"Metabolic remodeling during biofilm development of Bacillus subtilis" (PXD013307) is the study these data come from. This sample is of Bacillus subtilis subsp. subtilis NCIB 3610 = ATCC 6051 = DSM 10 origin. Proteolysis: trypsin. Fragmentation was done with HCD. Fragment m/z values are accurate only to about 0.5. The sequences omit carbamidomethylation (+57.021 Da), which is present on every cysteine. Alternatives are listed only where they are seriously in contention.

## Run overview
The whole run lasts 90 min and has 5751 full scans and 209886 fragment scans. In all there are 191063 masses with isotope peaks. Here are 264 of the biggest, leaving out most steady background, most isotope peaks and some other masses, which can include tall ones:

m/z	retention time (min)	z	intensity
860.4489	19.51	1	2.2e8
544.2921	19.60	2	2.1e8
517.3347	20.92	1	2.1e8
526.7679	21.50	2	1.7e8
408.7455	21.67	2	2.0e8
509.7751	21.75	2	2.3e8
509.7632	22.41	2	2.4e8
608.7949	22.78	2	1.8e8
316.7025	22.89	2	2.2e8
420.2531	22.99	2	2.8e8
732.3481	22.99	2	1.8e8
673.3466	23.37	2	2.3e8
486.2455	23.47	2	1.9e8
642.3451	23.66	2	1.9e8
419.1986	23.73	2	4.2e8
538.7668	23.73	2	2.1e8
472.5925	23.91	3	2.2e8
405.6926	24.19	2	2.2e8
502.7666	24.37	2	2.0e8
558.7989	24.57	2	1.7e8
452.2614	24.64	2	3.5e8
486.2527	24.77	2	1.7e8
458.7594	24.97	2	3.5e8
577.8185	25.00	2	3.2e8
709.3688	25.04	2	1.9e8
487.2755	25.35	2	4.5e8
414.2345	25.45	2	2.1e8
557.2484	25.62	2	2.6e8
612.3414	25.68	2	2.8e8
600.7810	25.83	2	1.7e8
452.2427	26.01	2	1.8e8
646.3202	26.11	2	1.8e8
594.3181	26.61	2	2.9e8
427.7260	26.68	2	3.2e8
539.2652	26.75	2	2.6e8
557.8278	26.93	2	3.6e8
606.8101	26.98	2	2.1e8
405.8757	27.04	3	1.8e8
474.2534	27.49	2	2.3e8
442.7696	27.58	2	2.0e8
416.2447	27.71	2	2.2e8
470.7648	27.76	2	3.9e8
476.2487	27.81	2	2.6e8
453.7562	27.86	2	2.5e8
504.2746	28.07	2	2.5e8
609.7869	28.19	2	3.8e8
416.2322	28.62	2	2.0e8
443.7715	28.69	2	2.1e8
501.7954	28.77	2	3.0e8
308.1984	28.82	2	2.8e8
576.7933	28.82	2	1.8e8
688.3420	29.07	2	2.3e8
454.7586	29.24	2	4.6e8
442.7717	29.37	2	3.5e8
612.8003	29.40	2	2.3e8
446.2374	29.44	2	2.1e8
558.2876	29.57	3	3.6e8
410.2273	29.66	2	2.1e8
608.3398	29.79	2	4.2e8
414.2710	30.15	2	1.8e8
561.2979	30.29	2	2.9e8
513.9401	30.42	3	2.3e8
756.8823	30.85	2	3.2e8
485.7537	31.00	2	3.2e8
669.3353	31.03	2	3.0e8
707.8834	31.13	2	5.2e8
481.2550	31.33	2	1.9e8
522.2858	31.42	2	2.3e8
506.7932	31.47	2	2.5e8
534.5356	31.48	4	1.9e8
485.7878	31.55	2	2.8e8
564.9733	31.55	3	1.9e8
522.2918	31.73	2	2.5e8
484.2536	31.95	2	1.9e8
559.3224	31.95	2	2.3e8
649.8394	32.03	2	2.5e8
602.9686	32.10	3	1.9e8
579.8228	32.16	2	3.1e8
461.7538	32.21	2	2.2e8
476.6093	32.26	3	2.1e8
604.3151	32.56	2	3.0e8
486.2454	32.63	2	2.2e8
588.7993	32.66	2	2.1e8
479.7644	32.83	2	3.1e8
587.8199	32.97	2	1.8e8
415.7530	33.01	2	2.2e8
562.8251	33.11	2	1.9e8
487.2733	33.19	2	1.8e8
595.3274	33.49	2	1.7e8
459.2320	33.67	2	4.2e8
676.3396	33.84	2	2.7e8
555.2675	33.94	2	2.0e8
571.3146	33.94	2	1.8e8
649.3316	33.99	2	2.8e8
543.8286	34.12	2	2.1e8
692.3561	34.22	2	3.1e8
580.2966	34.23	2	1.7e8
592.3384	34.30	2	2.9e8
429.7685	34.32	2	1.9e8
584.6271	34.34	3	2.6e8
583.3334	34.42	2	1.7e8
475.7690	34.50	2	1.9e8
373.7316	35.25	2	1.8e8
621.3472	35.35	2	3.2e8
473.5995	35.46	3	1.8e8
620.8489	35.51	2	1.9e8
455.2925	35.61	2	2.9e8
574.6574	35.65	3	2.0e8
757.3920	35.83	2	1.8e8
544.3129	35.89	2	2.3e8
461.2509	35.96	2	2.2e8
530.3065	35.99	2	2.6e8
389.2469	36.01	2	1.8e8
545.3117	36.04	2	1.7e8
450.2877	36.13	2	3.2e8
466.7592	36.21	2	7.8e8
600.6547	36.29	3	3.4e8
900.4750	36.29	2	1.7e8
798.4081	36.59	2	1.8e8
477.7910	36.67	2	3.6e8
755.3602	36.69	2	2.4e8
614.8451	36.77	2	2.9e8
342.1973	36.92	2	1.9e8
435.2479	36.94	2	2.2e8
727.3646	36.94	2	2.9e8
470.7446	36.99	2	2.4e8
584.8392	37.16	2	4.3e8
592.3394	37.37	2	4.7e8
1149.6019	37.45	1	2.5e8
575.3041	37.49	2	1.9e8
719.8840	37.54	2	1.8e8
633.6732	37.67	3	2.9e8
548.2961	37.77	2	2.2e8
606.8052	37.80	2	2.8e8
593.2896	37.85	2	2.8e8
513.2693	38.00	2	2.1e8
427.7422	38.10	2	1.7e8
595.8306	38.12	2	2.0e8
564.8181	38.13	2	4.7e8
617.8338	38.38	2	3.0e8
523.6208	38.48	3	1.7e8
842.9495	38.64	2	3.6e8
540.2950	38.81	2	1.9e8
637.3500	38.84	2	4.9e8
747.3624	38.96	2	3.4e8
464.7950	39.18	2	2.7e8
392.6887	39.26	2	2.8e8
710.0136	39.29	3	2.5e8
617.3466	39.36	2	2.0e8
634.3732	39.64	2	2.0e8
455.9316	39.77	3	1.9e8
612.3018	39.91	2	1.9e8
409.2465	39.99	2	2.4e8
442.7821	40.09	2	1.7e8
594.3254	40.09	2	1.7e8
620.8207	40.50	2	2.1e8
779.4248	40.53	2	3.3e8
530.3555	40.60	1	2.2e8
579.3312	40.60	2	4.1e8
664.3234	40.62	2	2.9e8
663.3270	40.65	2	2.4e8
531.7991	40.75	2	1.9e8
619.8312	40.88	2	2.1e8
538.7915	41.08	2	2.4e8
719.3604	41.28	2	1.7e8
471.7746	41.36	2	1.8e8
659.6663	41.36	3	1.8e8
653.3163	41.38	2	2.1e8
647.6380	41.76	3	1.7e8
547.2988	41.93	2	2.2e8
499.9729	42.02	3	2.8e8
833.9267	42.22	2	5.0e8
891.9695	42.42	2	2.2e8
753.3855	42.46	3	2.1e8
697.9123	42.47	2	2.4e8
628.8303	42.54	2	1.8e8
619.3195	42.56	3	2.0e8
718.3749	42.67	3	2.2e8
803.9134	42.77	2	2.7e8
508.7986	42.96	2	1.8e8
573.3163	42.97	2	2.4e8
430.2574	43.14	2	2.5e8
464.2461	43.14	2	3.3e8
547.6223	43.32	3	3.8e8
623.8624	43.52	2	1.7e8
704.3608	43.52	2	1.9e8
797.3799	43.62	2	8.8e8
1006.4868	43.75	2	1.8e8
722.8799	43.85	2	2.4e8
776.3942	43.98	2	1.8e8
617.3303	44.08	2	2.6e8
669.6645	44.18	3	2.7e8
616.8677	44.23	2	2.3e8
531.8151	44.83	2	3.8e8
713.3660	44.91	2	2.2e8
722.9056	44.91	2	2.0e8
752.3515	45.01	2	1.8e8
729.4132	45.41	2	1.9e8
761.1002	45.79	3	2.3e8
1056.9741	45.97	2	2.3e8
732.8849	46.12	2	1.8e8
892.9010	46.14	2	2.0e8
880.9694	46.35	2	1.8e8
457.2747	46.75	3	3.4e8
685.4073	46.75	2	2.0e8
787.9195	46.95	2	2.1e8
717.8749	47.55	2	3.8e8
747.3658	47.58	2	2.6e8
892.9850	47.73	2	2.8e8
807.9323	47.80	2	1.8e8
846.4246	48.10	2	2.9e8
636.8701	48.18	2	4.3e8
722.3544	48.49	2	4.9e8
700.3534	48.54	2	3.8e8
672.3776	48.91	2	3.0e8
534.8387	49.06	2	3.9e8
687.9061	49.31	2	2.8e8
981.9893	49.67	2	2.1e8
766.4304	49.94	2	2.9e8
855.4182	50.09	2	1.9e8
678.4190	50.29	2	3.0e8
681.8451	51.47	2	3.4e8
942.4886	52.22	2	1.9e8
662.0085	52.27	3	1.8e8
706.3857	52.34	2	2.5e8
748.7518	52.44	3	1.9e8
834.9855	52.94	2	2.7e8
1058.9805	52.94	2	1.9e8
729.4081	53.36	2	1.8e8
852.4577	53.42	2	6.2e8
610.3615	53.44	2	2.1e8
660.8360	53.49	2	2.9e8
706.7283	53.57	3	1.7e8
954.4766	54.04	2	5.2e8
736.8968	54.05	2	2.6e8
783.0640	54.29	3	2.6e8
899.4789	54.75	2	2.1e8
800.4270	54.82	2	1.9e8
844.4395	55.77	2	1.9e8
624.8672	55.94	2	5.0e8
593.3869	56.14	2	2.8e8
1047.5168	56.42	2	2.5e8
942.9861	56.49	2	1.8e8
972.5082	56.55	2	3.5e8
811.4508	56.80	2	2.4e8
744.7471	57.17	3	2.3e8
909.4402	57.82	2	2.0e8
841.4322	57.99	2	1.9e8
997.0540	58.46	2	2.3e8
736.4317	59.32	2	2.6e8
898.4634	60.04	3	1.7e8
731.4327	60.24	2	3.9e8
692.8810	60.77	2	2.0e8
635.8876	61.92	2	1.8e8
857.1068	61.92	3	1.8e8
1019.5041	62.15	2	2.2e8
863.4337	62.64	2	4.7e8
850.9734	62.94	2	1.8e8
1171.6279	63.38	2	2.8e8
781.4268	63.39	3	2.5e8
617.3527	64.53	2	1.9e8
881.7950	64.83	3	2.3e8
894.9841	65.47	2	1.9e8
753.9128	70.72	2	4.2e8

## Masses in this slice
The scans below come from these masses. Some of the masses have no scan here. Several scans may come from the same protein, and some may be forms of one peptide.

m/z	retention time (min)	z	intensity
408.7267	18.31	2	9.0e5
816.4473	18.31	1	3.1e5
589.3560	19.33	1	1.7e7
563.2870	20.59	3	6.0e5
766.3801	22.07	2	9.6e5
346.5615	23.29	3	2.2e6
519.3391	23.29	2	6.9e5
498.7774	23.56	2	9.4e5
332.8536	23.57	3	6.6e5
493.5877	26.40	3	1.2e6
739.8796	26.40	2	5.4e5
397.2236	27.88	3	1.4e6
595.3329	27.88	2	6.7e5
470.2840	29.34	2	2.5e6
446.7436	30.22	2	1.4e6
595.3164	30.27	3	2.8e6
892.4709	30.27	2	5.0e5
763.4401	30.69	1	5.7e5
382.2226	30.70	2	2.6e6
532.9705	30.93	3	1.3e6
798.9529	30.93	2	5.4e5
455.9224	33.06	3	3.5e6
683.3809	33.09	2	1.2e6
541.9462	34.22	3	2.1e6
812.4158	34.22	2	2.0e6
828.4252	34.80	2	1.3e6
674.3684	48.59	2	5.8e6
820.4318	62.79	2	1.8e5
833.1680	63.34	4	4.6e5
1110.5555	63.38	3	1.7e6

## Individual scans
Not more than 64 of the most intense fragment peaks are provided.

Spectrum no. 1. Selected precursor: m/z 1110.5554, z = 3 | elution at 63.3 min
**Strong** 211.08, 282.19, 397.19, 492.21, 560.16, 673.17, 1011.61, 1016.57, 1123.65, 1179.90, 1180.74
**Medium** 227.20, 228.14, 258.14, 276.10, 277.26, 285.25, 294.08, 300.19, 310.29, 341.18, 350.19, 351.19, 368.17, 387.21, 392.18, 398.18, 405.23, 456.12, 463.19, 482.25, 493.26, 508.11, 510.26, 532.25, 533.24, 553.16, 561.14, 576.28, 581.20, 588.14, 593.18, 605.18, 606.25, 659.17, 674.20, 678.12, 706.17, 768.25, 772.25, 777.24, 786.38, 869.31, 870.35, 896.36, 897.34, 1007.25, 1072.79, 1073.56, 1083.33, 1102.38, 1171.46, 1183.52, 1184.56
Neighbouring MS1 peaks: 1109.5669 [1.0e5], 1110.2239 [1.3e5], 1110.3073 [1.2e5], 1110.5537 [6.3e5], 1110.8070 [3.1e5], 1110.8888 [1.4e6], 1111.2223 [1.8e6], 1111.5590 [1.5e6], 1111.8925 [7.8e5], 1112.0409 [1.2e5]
Rank 1: GLEPLADYILTLPQDDHLAATADQYISEEK [high]
Matched peaks:
| m/z | ion |
|---|---|
| 258.14 | y2-18 |
| 276.10 | y2 |
| 282.19 | b3-18 |
| 300.19 | b3 |
| 387.21 | y3-18 |
| 397.19 | b4 |
| 398.18 | b4 isotope |
| 405.23 | y3 |
| 482.25 | a5 |
| 492.21 | y4 |
| 493.26 | y4 isotope |
| 510.26 | b5 |
| 581.20 | b6 |
| 605.18 | y5 |
| 768.25 | y6 |
| 896.36 | y7 |
| 897.34 | y7 isotope |
| 1011.61 | y8 |
| 1072.79 | y19^2+ |
| 1179.90 | y21^2+ |
| 1183.52 | y10 |
| 1184.56 | y10 isotope |

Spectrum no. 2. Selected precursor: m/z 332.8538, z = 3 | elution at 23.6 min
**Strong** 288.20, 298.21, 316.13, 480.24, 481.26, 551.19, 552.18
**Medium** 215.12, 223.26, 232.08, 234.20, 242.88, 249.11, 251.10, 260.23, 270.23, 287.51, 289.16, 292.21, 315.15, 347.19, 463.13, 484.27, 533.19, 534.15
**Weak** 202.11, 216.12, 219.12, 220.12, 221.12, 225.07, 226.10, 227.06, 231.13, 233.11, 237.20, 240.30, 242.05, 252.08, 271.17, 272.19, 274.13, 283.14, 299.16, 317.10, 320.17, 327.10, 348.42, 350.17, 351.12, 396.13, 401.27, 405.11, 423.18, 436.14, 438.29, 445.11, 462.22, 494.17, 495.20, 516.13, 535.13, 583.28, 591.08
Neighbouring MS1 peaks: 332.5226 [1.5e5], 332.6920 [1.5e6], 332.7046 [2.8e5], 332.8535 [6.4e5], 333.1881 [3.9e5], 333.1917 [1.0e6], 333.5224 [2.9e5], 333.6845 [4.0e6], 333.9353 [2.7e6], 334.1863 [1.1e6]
Rank 1: QDGLVHISK [high]
Matched peaks:
| m/z | ion |
|---|---|
| 234.20 | y2 |
| 347.19 | y3 |
| 484.27 | y4 |
| 583.28 | y5 |

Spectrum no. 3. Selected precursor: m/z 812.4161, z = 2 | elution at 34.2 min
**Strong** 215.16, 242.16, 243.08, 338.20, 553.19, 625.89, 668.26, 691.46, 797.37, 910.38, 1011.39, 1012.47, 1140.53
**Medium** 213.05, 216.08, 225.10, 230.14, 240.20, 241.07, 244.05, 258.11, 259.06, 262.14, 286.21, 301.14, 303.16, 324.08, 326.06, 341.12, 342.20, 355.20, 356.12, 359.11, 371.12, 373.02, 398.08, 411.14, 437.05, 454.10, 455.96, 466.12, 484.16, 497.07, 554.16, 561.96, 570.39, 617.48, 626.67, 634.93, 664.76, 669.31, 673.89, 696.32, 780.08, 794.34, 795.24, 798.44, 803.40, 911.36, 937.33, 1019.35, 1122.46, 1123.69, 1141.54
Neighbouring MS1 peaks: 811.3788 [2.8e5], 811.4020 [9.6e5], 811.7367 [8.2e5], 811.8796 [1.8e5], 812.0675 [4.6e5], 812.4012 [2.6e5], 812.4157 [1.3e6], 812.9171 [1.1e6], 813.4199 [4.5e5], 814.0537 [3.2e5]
Rank 1: EILQETIEDSYKR [very high]
Matched peaks:
| m/z | ion |
|---|---|
| 215.16 | a2 |
| 225.10 | b2-18 |
| 243.08 | b2 |
| 286.21 | y2-17 |
| 303.16 | y2 |
| 338.20 | b3-18 |
| 356.12 | b3 |
| 466.12 | y3 or b4-18 |
| 484.16 | b4 |
| 553.19 | y4 |
| 554.16 | y4 isotope |
| 625.89 | y10-18^2+ |
| 634.93 | y10^2+ |
| 668.26 | y5 |
| 669.31 | y5 isotope |
| 691.46 | y11^2+ |
| 696.32 | b6-18 |
| 797.37 | y6 |
| 798.44 | y6 isotope |
| 803.40 | precursor-18^2+ |
| 910.38 | y7 |
| 911.36 | y7 isotope |
| 1011.39 | y8 |
| 1012.47 | y8 isotope |
| 1122.46 | y9-18 |
| 1140.53 | y9 |
| 1141.54 | y9 isotope |

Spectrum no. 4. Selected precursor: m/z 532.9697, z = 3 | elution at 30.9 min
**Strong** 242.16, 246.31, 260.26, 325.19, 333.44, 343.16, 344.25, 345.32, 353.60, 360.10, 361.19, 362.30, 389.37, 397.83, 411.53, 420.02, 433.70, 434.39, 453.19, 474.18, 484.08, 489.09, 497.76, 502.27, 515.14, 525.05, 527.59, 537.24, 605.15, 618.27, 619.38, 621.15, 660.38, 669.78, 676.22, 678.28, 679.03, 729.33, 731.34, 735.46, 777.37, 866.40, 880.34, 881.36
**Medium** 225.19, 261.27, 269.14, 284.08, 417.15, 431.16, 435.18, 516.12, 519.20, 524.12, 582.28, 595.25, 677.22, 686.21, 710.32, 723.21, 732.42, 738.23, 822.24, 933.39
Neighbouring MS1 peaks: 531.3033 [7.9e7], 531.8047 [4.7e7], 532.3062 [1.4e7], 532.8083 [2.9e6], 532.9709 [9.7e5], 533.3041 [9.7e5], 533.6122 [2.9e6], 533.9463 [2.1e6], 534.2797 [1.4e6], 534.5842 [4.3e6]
Rank 1: KLGLSTEHIGTAELK [very high]
Matched peaks:
| m/z | ion |
|---|---|
| 242.16 | b2 |
| 260.26 | y2 |
| 333.44 | y9^3+ |
| 389.37 | y3 |
| 433.70 | b8^2+ or y12^3+ |
| 519.20 | b10^2+ |
| 582.28 | b6-18 |
| 605.15 | b12^2+ |
| 618.27 | y6 |
| 660.38 | b13-18^2+ |
| 669.78 | b13^2+ |
| 678.28 | y13^2+ |
| 729.33 | b7 |
| 731.34 | y7 |
| 732.42 | y7 isotope |
| 866.40 | b8 |

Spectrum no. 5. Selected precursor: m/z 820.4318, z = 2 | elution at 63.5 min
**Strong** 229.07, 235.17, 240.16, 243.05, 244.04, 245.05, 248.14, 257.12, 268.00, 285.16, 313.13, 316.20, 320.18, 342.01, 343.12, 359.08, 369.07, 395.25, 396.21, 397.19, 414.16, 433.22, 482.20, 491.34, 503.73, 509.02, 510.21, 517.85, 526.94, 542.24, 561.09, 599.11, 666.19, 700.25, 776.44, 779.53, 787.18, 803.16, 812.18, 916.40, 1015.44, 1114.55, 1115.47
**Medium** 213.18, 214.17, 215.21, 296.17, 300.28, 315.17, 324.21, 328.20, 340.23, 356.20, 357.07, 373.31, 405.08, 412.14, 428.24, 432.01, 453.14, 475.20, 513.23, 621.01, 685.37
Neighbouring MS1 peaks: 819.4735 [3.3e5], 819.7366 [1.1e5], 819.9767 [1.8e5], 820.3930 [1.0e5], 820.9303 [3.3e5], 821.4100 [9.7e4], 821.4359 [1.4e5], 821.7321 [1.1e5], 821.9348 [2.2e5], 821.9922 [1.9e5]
Rank 1: no confident match

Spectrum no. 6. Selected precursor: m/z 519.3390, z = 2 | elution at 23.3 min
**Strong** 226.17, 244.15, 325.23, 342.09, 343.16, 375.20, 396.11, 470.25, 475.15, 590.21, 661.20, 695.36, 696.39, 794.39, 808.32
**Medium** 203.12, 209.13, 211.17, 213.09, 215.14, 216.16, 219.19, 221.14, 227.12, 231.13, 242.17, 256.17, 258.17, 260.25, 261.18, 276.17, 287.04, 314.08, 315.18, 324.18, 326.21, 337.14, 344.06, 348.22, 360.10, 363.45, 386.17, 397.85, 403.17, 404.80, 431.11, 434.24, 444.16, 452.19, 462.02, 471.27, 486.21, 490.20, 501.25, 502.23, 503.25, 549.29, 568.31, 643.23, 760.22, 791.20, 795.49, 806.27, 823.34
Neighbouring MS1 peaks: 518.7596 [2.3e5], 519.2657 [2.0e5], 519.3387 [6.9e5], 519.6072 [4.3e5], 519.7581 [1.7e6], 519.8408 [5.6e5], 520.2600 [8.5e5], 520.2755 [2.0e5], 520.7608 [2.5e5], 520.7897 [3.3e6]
Rank 1: DKVPKPLLK [very high]
Matched peaks:
| m/z | ion |
|---|---|
| 216.16 | a2 |
| 226.17 | b2-18 |
| 242.17 | y2-18 |
| 244.15 | b2 |
| 260.25 | y2 |
| 315.18 | a3 |
| 325.23 | b3-18 |
| 343.16 | b3 |
| 348.22 | y6^2+ |
| 397.85 | y7^2+ |
| 452.19 | y4-18 |
| 462.02 | y8^2+ |
| 470.25 | y4 |
| 471.27 | y4 isotope |
| 568.31 | b5 |
| 695.36 | y6 |
| 696.39 | y6 isotope |
| 794.39 | y7 |
| 795.49 | y7 isotope |

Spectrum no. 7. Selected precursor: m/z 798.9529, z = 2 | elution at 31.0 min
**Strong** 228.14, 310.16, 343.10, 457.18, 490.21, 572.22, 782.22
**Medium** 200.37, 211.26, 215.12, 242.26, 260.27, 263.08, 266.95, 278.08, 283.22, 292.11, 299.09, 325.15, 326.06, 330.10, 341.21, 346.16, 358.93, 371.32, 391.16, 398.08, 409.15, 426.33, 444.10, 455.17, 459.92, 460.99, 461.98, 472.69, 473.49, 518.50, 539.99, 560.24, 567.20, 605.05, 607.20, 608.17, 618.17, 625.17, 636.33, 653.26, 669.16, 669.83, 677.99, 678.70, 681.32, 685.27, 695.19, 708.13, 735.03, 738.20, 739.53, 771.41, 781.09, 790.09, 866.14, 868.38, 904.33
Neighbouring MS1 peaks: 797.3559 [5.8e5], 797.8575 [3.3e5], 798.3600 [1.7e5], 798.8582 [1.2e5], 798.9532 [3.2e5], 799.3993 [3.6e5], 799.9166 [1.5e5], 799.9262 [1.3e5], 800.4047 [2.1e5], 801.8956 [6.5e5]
Rank 1: KLGLSTEHIGTAELK [very high]
Matched peaks:
| m/z | ion |
|---|---|
| 260.27 | y2 |
| 299.09 | b3 |
| 371.32 | y3-18 |
| 490.21 | b9^2+ or y9-18^2+ |
| 618.17 | y6 |
| 735.03 | y14^2+ |
| 790.09 | precursor-18^2+ |
| 868.38 | y8 |

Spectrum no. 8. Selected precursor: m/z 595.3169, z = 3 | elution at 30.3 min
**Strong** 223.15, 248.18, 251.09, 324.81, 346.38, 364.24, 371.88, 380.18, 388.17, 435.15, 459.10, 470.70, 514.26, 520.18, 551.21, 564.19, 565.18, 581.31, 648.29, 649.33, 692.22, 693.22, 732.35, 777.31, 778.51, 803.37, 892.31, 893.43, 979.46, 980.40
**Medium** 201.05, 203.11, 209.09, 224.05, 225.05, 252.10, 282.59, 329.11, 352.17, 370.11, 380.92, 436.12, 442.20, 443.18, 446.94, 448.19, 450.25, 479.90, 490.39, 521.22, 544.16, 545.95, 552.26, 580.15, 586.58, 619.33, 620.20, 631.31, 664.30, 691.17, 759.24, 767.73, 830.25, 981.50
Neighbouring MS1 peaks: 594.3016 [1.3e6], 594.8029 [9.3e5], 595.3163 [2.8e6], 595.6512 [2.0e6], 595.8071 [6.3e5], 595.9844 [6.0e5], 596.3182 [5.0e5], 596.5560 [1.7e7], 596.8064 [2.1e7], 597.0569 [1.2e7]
Rank 1: HIIAEQISDEPTFRK [very high]
Matched peaks:
| m/z | ion |
|---|---|
| 223.15 | a2 |
| 251.09 | b2 |
| 282.59 | b5^2+ |
| 324.81 | y5^2+ |
| 364.24 | b3 |
| 435.15 | b4 |
| 446.94 | b8^2+ or y7^2+ |
| 450.25 | y3 |
| 490.39 | y8^2+ |
| 551.21 | y4 |
| 564.19 | b5 |
| 565.18 | b5 isotope |
| 648.29 | y5 |
| 649.33 | y5 isotope |
| 664.30 | a6 |
| 692.22 | b6 |
| 693.22 | b6 isotope |
| 732.35 | b13-18^2+ |
| 777.31 | y6 |
| 892.31 | y7 or b8 |
| 979.46 | y8 |

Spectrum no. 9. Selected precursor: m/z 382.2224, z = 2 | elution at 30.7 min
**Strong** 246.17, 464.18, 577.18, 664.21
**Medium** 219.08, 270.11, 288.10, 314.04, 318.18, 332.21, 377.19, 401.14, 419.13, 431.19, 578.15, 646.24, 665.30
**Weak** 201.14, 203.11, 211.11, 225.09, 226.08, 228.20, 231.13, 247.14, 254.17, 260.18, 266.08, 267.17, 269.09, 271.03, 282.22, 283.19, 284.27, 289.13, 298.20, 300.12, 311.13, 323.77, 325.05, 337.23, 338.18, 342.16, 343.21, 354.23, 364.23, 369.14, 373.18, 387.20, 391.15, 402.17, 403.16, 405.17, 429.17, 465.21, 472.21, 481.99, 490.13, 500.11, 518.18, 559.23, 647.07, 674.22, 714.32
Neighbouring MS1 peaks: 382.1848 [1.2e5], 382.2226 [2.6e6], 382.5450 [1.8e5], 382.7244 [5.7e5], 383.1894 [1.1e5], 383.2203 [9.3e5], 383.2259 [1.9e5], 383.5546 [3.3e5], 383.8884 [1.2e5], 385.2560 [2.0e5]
Rank 1: VSLSMVK [high]
Matched peaks:
| m/z | ion |
|---|---|
| 228.20 | y2-18 |
| 246.17 | y2 |
| 282.22 | b3-18 |
| 373.18 | precursor-18^2+ |
| 377.19 | y3 |
| 387.20 | b4 |
| 464.18 | y4 |
| 465.21 | y4 isotope |
| 500.11 | b5-18 |
| 518.18 | b5 |
| 559.23 | y5-18 |
| 577.18 | y5 |
| 578.15 | y5 isotope |
| 646.24 | y6-18 |
| 647.07 | y6-18 isotope |
| 664.21 | y6 |
| 665.30 | y6 isotope |

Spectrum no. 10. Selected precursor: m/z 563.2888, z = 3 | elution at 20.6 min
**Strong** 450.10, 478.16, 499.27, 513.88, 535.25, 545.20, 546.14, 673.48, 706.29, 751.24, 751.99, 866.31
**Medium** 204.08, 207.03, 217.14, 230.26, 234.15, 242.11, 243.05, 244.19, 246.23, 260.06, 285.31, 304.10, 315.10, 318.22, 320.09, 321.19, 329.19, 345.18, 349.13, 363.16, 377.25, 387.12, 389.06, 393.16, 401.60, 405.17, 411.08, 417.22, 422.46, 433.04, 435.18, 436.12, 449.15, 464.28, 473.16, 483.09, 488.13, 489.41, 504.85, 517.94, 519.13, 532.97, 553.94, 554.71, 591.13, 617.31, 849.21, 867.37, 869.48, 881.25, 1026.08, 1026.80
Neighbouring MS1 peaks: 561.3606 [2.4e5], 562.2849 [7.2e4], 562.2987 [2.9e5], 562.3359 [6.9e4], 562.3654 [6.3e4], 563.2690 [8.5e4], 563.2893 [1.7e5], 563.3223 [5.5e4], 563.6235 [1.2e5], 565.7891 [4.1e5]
Rank 1: SVGVGQYQHDVSQKR [high]
Matched peaks:
| m/z | ion |
|---|---|
| 435.18 | y7^2+ |
| 499.27 | y8^2+ |
| 617.31 | y5 |
| 673.48 | y11^2+ |
| 751.24 | y13^2+ |
| 869.48 | y7 |

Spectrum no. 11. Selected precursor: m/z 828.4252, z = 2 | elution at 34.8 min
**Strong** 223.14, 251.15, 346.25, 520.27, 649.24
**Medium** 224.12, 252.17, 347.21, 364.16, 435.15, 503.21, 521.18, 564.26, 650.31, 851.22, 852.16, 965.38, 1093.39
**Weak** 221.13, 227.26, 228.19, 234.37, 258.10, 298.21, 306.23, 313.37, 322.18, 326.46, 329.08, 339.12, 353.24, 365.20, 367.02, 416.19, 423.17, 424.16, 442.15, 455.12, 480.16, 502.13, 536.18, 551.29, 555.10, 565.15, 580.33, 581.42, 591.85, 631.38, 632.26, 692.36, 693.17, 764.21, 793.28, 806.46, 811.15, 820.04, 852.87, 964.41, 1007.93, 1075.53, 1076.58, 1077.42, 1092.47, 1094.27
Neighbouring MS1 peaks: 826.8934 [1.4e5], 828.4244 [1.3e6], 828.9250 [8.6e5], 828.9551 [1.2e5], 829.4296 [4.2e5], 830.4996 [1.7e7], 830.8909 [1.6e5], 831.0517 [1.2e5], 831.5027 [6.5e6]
Relative to scan 8, the neutral mass is about 128.09 Da lighter. Shared peaks include scan 8's b2, b3, b4, b5 and b6. Moved by the same mass: scan 8's y3 to 322.18 (y2 here), y4 to 423.17 (y3 here), y5 to 520.27 (y4 here), y6 to 649.24 (y5 here).
Rank 1: HIIAEQISDEPTFR [very high]
Matched peaks:
| m/z | ion |
|---|---|
| 223.14 | a2 |
| 251.15 | b2 |
| 322.18 | y2 |
| 346.25 | b3-18 |
| 364.16 | b3 |
| 365.20 | b3 isotope |
| 423.17 | y3 |
| 435.15 | b4 |
| 502.13 | y4-18 |
| 503.21 | y4-17 |
| 520.27 | y4 |
| 521.18 | y4 isotope |
| 536.18 | a5 |
| 564.26 | b5 |
| 565.15 | b5 isotope |
| 632.26 | y5-17 |
| 649.24 | y5 |
| 692.36 | b6 |
| 693.17 | b6 isotope |
| 764.21 | y6 |
| 964.41 | y8 |
| 1075.53 | y9-17 |
| 1076.58 | y9-17 isotope |
| 1092.47 | y9 |

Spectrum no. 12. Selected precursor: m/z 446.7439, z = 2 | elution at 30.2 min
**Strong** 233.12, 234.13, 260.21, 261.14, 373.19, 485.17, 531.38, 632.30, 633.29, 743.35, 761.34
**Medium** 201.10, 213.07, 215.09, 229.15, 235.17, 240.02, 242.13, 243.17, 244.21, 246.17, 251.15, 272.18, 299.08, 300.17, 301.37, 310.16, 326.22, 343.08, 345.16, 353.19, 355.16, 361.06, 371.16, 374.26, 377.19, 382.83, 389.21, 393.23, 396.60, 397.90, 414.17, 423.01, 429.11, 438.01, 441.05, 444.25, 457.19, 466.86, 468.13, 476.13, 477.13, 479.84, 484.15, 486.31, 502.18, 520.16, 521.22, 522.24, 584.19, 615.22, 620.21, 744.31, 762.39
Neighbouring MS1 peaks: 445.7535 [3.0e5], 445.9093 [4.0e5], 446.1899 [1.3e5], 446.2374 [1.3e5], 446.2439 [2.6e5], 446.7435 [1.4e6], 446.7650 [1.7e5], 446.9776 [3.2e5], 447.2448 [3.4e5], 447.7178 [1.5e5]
Rank 1: METSALLK [very high]
Matched peaks:
| m/z | ion |
|---|---|
| 233.12 | a2 |
| 242.13 | y2-18 |
| 260.21 | y2 |
| 355.16 | y3-18 |
| 373.19 | y3 |
| 374.26 | y3 isotope |
| 438.01 | precursor-18^2+ |
| 444.25 | y4 |
| 502.18 | b5-18 |
| 520.16 | b5 |
| 531.38 | y5 |
| 632.30 | y6 |
| 761.34 | y7 |
| 762.39 | y7 isotope |

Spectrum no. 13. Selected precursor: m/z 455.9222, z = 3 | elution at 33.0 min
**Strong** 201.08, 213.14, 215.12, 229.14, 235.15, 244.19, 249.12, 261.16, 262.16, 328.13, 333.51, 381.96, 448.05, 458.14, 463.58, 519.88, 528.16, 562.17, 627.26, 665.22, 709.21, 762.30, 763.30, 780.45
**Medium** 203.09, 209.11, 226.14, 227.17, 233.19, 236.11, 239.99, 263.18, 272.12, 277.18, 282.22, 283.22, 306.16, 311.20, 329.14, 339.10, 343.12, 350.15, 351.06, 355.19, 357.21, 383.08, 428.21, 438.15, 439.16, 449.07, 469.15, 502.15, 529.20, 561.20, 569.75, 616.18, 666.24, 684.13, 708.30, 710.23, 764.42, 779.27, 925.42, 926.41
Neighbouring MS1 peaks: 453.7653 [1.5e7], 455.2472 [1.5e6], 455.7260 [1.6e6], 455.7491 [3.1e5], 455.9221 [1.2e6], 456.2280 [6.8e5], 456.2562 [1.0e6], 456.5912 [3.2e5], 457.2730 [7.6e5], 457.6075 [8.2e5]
Rank 1: IDVIYPHAPVNK [very high]
Matched peaks:
| m/z | ion |
|---|---|
| 201.08 | a2 |
| 229.14 | b2 |
| 261.16 | y2 |
| 328.13 | b3 |
| 333.51 | y6^2+ |
| 343.12 | y3-17 |
| 381.96 | y7^2+ |
| 463.58 | y8^2+ |
| 519.88 | y9^2+ |
| 528.16 | y5 |
| 529.20 | y5 isotope |
| 569.75 | y10^2+ |
| 627.26 | y11^2+ |
| 665.22 | y6 |
| 666.24 | y6 isotope |
| 762.30 | y7 |
| 925.42 | y8 |

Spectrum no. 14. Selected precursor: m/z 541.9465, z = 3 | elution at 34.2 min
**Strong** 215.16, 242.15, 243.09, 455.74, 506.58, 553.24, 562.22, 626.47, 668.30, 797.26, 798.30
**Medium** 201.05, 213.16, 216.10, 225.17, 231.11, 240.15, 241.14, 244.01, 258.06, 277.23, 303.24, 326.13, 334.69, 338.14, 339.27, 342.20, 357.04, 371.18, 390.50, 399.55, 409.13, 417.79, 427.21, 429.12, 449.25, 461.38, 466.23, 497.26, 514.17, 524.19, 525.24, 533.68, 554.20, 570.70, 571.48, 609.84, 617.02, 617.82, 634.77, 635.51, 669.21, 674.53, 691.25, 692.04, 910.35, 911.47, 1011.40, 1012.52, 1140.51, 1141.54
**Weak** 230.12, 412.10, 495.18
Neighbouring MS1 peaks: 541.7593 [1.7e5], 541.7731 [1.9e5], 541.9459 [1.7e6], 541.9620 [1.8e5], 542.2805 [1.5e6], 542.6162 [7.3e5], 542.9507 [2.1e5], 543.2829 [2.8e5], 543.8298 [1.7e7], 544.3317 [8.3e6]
The same neutral mass as scan 3, in a different charge state and at about the same time. Recurring here: scan 3's y4, y5, y6, y7, y8, y9, y10^2+ and y11^2+.
Rank 1: EILQETIEDSYKR [very high]
Matched peaks:
| m/z | ion |
|---|---|
| 215.16 | a2 |
| 277.23 | y4^2+ |
| 303.24 | y2 |
| 334.69 | y5^2+ |
| 338.14 | b3-18 or y8^3+ |
| 399.55 | y6^2+ |
| 449.25 | y3-17 |
| 455.74 | y7^2+ |
| 497.26 | y8-18^2+ |
| 506.58 | y8^2+ |
| 553.24 | y4 |
| 554.20 | y4 isotope |
| 562.22 | y9-18^2+ or y9-17^2+ |
| 570.70 | y9^2+ or b10-18^2+ |
| 634.77 | y10^2+ |
| 668.30 | y5 |
| 669.21 | y5 isotope |
| 691.25 | y11^2+ |
| 797.26 | y6 |
| 798.30 | y6 isotope |
| 910.35 | y7 |
| 1011.40 | y8 |
| 1140.51 | y9 |
| 1141.54 | y9 isotope |

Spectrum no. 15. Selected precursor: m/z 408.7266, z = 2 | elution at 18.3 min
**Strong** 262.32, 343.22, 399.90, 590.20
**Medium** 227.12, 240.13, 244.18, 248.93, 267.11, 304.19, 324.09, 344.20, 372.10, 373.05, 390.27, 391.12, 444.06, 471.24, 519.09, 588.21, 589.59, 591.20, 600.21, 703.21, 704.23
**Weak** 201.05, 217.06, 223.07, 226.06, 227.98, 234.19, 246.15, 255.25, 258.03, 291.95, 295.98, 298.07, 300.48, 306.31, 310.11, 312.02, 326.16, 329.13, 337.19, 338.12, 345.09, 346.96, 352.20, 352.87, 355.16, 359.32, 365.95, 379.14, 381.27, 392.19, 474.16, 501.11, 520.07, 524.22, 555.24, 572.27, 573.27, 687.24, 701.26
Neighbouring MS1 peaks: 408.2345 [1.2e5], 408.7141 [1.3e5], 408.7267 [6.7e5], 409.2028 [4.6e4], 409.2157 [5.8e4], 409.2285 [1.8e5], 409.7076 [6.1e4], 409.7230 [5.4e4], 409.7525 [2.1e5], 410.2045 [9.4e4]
Rank 1: LIAEQDK [very high]
Matched peaks:
| m/z | ion |
|---|---|
| 227.12 | b2 |
| 244.18 | y2-18 |
| 262.32 | y2 |
| 298.07 | b3 |
| 343.22 | y6-18^2+ |
| 372.10 | y3-18 |
| 373.05 | y3-17 |
| 390.27 | y3 |
| 399.90 | precursor-18^2+ |
| 519.09 | y4 |
| 555.24 | b5 |
| 590.20 | y5 |
| 591.20 | y5 isotope |
| 703.21 | y6 |
| 704.23 | y6 isotope |

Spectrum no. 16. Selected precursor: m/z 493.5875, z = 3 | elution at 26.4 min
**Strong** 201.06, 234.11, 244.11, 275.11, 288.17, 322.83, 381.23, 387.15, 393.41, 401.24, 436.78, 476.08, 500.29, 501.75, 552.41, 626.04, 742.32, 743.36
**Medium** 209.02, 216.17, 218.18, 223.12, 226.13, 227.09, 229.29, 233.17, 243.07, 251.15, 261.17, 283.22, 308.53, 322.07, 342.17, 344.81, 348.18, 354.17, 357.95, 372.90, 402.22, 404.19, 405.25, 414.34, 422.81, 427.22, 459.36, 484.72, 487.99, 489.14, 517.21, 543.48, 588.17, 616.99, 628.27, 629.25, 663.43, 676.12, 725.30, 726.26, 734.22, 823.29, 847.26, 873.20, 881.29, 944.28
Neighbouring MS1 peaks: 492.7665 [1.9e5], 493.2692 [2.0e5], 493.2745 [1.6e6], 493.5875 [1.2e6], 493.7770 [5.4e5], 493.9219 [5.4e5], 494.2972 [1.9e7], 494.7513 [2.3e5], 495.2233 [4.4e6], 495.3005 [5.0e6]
Rank 1: EVFTREEAIEGAK [very high]
Matched peaks:
| m/z | ion |
|---|---|
| 201.06 | a2 or y2-17 |
| 218.18 | y2 |
| 229.29 | b2 |
| 275.11 | y3 |
| 348.18 | a3 |
| 404.19 | y4 |
| 500.29 | y5-17 |
| 501.75 | y9^2+ |
| 517.21 | y5 |
| 552.41 | y10^2+ |
| 588.17 | y6 |
| 626.04 | y11^2+ |

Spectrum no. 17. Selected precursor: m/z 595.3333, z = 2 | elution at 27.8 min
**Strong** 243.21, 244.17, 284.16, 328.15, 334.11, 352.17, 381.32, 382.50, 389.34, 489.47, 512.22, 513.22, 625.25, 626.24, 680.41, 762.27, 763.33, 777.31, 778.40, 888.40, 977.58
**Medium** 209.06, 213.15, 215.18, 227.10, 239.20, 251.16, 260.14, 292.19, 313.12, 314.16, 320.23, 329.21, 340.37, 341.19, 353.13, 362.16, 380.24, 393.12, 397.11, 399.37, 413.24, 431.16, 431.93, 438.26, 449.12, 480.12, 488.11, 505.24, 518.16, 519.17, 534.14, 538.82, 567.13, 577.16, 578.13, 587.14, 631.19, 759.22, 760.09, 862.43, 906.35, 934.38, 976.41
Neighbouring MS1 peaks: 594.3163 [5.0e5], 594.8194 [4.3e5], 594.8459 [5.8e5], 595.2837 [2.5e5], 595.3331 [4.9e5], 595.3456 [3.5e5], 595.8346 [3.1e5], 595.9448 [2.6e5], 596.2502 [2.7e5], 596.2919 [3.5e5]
Rank 1: VAIEPPADHIK [high]; else VIAEPPADHIK [very low]
Matched peaks under the best match:
| m/z | ion |
|---|---|
| 260.14 | y2 |
| 284.16 | b3 |
| 292.19 | y5^2+ |
| 389.34 | y7^2+ |
| 397.11 | y3 |
| 413.24 | b4 |
| 512.22 | y4 |
| 680.41 | y6 |
| 777.31 | y7 |
| 778.40 | y7 isotope |
| 906.35 | y8 |

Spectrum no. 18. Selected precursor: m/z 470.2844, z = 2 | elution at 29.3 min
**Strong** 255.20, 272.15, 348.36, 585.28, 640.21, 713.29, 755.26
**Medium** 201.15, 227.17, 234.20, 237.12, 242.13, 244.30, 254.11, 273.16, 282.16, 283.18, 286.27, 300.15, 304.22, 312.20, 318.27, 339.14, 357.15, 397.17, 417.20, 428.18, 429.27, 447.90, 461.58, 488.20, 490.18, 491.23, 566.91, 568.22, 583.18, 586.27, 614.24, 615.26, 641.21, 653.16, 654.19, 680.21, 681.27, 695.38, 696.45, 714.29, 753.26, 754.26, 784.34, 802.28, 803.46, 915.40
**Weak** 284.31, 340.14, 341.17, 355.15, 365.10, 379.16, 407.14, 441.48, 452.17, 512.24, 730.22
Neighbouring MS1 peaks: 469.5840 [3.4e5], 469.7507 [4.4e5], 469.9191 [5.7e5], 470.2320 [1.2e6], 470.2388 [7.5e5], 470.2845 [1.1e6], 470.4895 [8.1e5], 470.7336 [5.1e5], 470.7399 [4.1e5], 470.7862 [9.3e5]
Rank 1: LIQPAIER [very high]
Matched peaks:
| m/z | ion |
|---|---|
| 227.17 | b2 |
| 304.22 | y2 |
| 348.36 | y6-18^2+ |
| 355.15 | b3 |
| 357.15 | y6^2+ |
| 417.20 | y3 |
| 452.17 | b4 |
| 488.20 | y4 |
| 568.22 | y5-17 |
| 585.28 | y5 |
| 586.27 | y5 isotope |
| 695.38 | y6-18 |
| 713.29 | y6 |
| 714.29 | y6 isotope |

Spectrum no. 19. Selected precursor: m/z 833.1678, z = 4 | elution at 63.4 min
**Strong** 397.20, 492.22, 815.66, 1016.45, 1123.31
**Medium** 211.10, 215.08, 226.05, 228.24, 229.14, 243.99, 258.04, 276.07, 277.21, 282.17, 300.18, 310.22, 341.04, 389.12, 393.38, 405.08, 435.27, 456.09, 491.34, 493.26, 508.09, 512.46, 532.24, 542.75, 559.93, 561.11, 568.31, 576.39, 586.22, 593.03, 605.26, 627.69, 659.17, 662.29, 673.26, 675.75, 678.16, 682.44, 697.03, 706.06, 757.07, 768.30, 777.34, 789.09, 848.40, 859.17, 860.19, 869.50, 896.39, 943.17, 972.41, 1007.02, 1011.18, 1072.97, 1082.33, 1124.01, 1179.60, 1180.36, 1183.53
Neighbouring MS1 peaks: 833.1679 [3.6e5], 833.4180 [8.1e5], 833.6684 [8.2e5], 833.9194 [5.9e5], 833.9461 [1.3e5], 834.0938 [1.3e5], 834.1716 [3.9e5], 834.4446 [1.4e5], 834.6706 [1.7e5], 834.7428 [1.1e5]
The same neutral mass as scan 1, in a different charge state and at about the same time. The peaks in common include scan 1's y3, y4, y5, y6, y7, y10, y19^2+ and y21^2+.
Rank 1: GLEPLADYILTLPQDDHLAATADQYISEEK [very high]
Matched peaks:
| m/z | ion |
|---|---|
| 258.04 | y2-18 |
| 276.07 | y2 |
| 300.18 | b3 |
| 397.20 | b4 |
| 405.08 | y3 |
| 492.22 | y4 |
| 493.26 | y4 isotope |
| 605.26 | y5 |
| 627.69 | y11^2+ |
| 768.30 | y6 |
| 896.39 | y7 |
| 972.41 | b9 |
| 1007.02 | y18-18^2+ |
| 1016.45 | y18^2+ |
| 1072.97 | y19^2+ |
| 1082.33 | y9 |
| 1123.31 | y20^2+ |
| 1179.60 | y21^2+ |
| 1183.53 | y10 |

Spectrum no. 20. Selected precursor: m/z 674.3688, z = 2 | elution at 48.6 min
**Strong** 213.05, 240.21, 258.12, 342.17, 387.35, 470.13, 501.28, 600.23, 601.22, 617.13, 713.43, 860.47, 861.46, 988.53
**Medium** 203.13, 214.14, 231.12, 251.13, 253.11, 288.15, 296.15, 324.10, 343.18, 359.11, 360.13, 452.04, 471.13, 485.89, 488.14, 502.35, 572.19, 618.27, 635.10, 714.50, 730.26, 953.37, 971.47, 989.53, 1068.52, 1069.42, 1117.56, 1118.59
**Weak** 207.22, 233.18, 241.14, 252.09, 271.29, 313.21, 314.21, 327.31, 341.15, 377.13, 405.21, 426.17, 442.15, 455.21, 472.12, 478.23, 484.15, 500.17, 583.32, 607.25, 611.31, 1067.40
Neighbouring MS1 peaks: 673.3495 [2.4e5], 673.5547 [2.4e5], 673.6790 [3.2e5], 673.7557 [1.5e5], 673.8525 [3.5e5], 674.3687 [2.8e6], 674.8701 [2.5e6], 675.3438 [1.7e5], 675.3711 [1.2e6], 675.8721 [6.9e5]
Rank 1: ETEQFIVNVLR [very high]
Matched peaks:
| m/z | ion |
|---|---|
| 203.13 | a2 |
| 213.05 | b2-18 |
| 231.12 | b2 |
| 288.15 | y2 |
| 342.17 | b3-18 |
| 360.13 | b3 |
| 387.35 | y3 |
| 470.13 | b4-18 |
| 484.15 | y4-17 |
| 488.14 | b4 |
| 501.28 | y4 |
| 502.35 | y4 isotope |
| 583.32 | y5-17 |
| 600.23 | y5 |
| 601.22 | y5 isotope |
| 607.25 | a5 |
| 617.13 | b5-18 |
| 635.10 | b5 |
| 713.43 | y6 |
| 714.50 | y6 isotope |
| 730.26 | b6-18 |
| 860.47 | y7 |
| 861.46 | y7 isotope |
| 971.47 | y8-17 |
| 988.53 | y8 |
| 989.53 | y8 isotope |
| 1117.56 | y9 |
| 1118.59 | y9 isotope |

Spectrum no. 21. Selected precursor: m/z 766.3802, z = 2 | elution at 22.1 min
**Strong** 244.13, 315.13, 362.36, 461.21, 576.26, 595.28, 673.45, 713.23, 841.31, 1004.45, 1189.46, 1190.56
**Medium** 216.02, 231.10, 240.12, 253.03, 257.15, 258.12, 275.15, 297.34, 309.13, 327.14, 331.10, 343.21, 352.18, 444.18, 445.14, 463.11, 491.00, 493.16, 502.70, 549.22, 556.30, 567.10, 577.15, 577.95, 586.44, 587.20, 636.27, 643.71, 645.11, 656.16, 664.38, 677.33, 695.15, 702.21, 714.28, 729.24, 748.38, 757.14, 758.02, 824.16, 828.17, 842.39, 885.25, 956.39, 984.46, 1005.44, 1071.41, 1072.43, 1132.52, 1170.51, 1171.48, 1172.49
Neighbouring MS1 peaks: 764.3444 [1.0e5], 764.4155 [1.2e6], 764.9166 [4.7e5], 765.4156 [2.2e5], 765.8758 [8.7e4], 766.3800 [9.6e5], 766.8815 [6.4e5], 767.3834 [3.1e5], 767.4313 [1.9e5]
Against scan 10, this peptide measures about 156.10 Da lighter. Shifted by that mass, divided by the ion's charge: that scan's y5 to 461.21 (y4 here), y7 to 713.23 (y6 here), y11^2+ to 595.28 (y10^2+ here), y13^2+ to 673.45 (y12^2+ here).
Rank 1: SVGVGQYQHDVSQK [very high]
Matched peaks:
| m/z | ion |
|---|---|
| 216.02 | a3 |
| 244.13 | b3 |
| 257.15 | y2-18 |
| 258.12 | y2-17 |
| 275.15 | y2 |
| 315.13 | a4 |
| 343.21 | b4 |
| 362.36 | y3 |
| 444.18 | y4-17 |
| 461.21 | y4 |
| 502.70 | y8^2+ |
| 576.26 | y5 |
| 577.15 | y5 isotope |
| 595.28 | y10^2+ |
| 673.45 | y12^2+ |
| 713.23 | y6 |
| 714.28 | y6 isotope |
| 841.31 | y7 |
| 842.39 | y7 isotope |
| 956.39 | b9 |
| 1004.45 | y8 |
| 1005.44 | y8 isotope |
| 1071.41 | b10 |
| 1072.43 | b10 isotope |
| 1132.52 | y9 |
| 1170.51 | b11 |
| 1171.48 | y10-18 |
| 1172.49 | y10-17 |
| 1189.46 | y10 |
| 1190.56 | y10 isotope |

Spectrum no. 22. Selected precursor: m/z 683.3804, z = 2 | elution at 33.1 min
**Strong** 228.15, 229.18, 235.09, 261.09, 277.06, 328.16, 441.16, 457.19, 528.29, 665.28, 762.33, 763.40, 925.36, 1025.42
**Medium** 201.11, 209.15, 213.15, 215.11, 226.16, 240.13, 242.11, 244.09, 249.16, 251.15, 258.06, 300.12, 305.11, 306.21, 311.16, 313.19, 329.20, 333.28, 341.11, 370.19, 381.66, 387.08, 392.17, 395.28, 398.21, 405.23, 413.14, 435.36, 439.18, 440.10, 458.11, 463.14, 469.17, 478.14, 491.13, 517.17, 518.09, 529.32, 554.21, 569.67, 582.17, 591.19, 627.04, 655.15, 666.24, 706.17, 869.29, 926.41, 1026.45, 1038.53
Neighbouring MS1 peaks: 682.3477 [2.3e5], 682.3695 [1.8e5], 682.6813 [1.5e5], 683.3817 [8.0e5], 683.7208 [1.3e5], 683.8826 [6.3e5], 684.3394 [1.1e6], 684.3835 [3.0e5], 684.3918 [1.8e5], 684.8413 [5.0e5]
Same neutral mass as scan 13, in a different charge state and at about the same time. The peaks in common include scan 13's y5, y6, y6^2+, y7, y7^2+, y8, y8^2+ and y11^2+.
Rank 1: IDVIYPHAPVNK [very high]
Matched peaks:
| m/z | ion |
|---|---|
| 201.11 | a2 |
| 229.18 | b2 |
| 244.09 | y2-17 |
| 261.09 | y2 |
| 300.12 | a3 |
| 328.16 | b3 |
| 333.28 | y6^2+ |
| 381.66 | y7^2+ |
| 413.14 | a4 |
| 439.18 | y4-18 |
| 441.16 | b4 |
| 457.19 | y4 |
| 458.11 | y4 isotope |
| 463.14 | y8^2+ |
| 528.29 | y5 |
| 529.32 | y5 isotope |
| 627.04 | y11^2+ |
| 665.28 | y6 |
| 666.24 | y6 isotope |
| 762.33 | y7 |
| 763.40 | y7 isotope |
| 925.36 | y8 |
| 926.41 | y8 isotope |
| 1038.53 | y9 |

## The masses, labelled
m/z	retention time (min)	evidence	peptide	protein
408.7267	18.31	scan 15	LIAEQDK	ydcI
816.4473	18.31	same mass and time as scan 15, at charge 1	LIAEQDK	ydcI
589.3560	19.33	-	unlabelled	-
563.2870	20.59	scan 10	SVGVGQYQHDVSQKR	ydcI
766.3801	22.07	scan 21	SVGVGQYQHDVSQK	ydcI
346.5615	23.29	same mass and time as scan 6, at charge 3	DKVPKPLLK	ydcI
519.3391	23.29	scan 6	DKVPKPLLK	ydcI
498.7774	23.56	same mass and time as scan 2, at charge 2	QDGLVHISK	ydcI
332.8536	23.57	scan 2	QDGLVHISK	ydcI
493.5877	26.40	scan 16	EVFTREEAIEGAK	ydcI
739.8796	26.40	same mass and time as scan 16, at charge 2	EVFTREEAIEGAK	ydcI
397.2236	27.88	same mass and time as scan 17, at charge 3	VAIEPPADHIK	ydcI
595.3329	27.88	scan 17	VAIEPPADHIK	ydcI
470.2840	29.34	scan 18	LIQPAIER	ydcI
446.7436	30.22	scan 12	METSALLK	ydcI
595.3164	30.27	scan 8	HIIAEQISDEPTFRK	ydcI
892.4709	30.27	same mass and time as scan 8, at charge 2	HIIAEQISDEPTFRK	ydcI
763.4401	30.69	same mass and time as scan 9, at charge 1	VSLSMVK	ydcI
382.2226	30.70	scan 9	VSLSMVK	ydcI
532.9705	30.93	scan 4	KLGLSTEHIGTAELK	ydcI
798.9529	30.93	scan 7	KLGLSTEHIGTAELK	ydcI
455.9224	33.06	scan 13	IDVIYPHAPVNK	ydcI
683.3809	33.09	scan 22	IDVIYPHAPVNK	ydcI
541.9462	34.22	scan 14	EILQETIEDSYKR	ydcI
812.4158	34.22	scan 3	EILQETIEDSYKR	ydcI
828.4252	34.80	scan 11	HIIAEQISDEPTFR	ydcI
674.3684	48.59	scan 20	ETEQFIVNVLR	ydcI
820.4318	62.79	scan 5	unlabelled	-
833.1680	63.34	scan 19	GLEPLADYILTLPQDDHLAATADQYISEEK	ydcI
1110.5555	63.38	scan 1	GLEPLADYILTLPQDDHLAATADQYISEEK	ydcI

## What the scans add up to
- Scans 1, 2, 3, 4, 6, 7, 8, 9, 10, 11, 12, 13, 14, 15, 16, 17, 18, 19, 20, 21 and 22: 17 peptides of Uncharacterized protein YdcI (ydcI, O31489). These scans cover residues 1-8, 77-83, 123-180, 240-250, 267-287, 348-359, 389-399, 459-473, 577-591, 629-637, 672-680 and 713-719 of its 719 residues.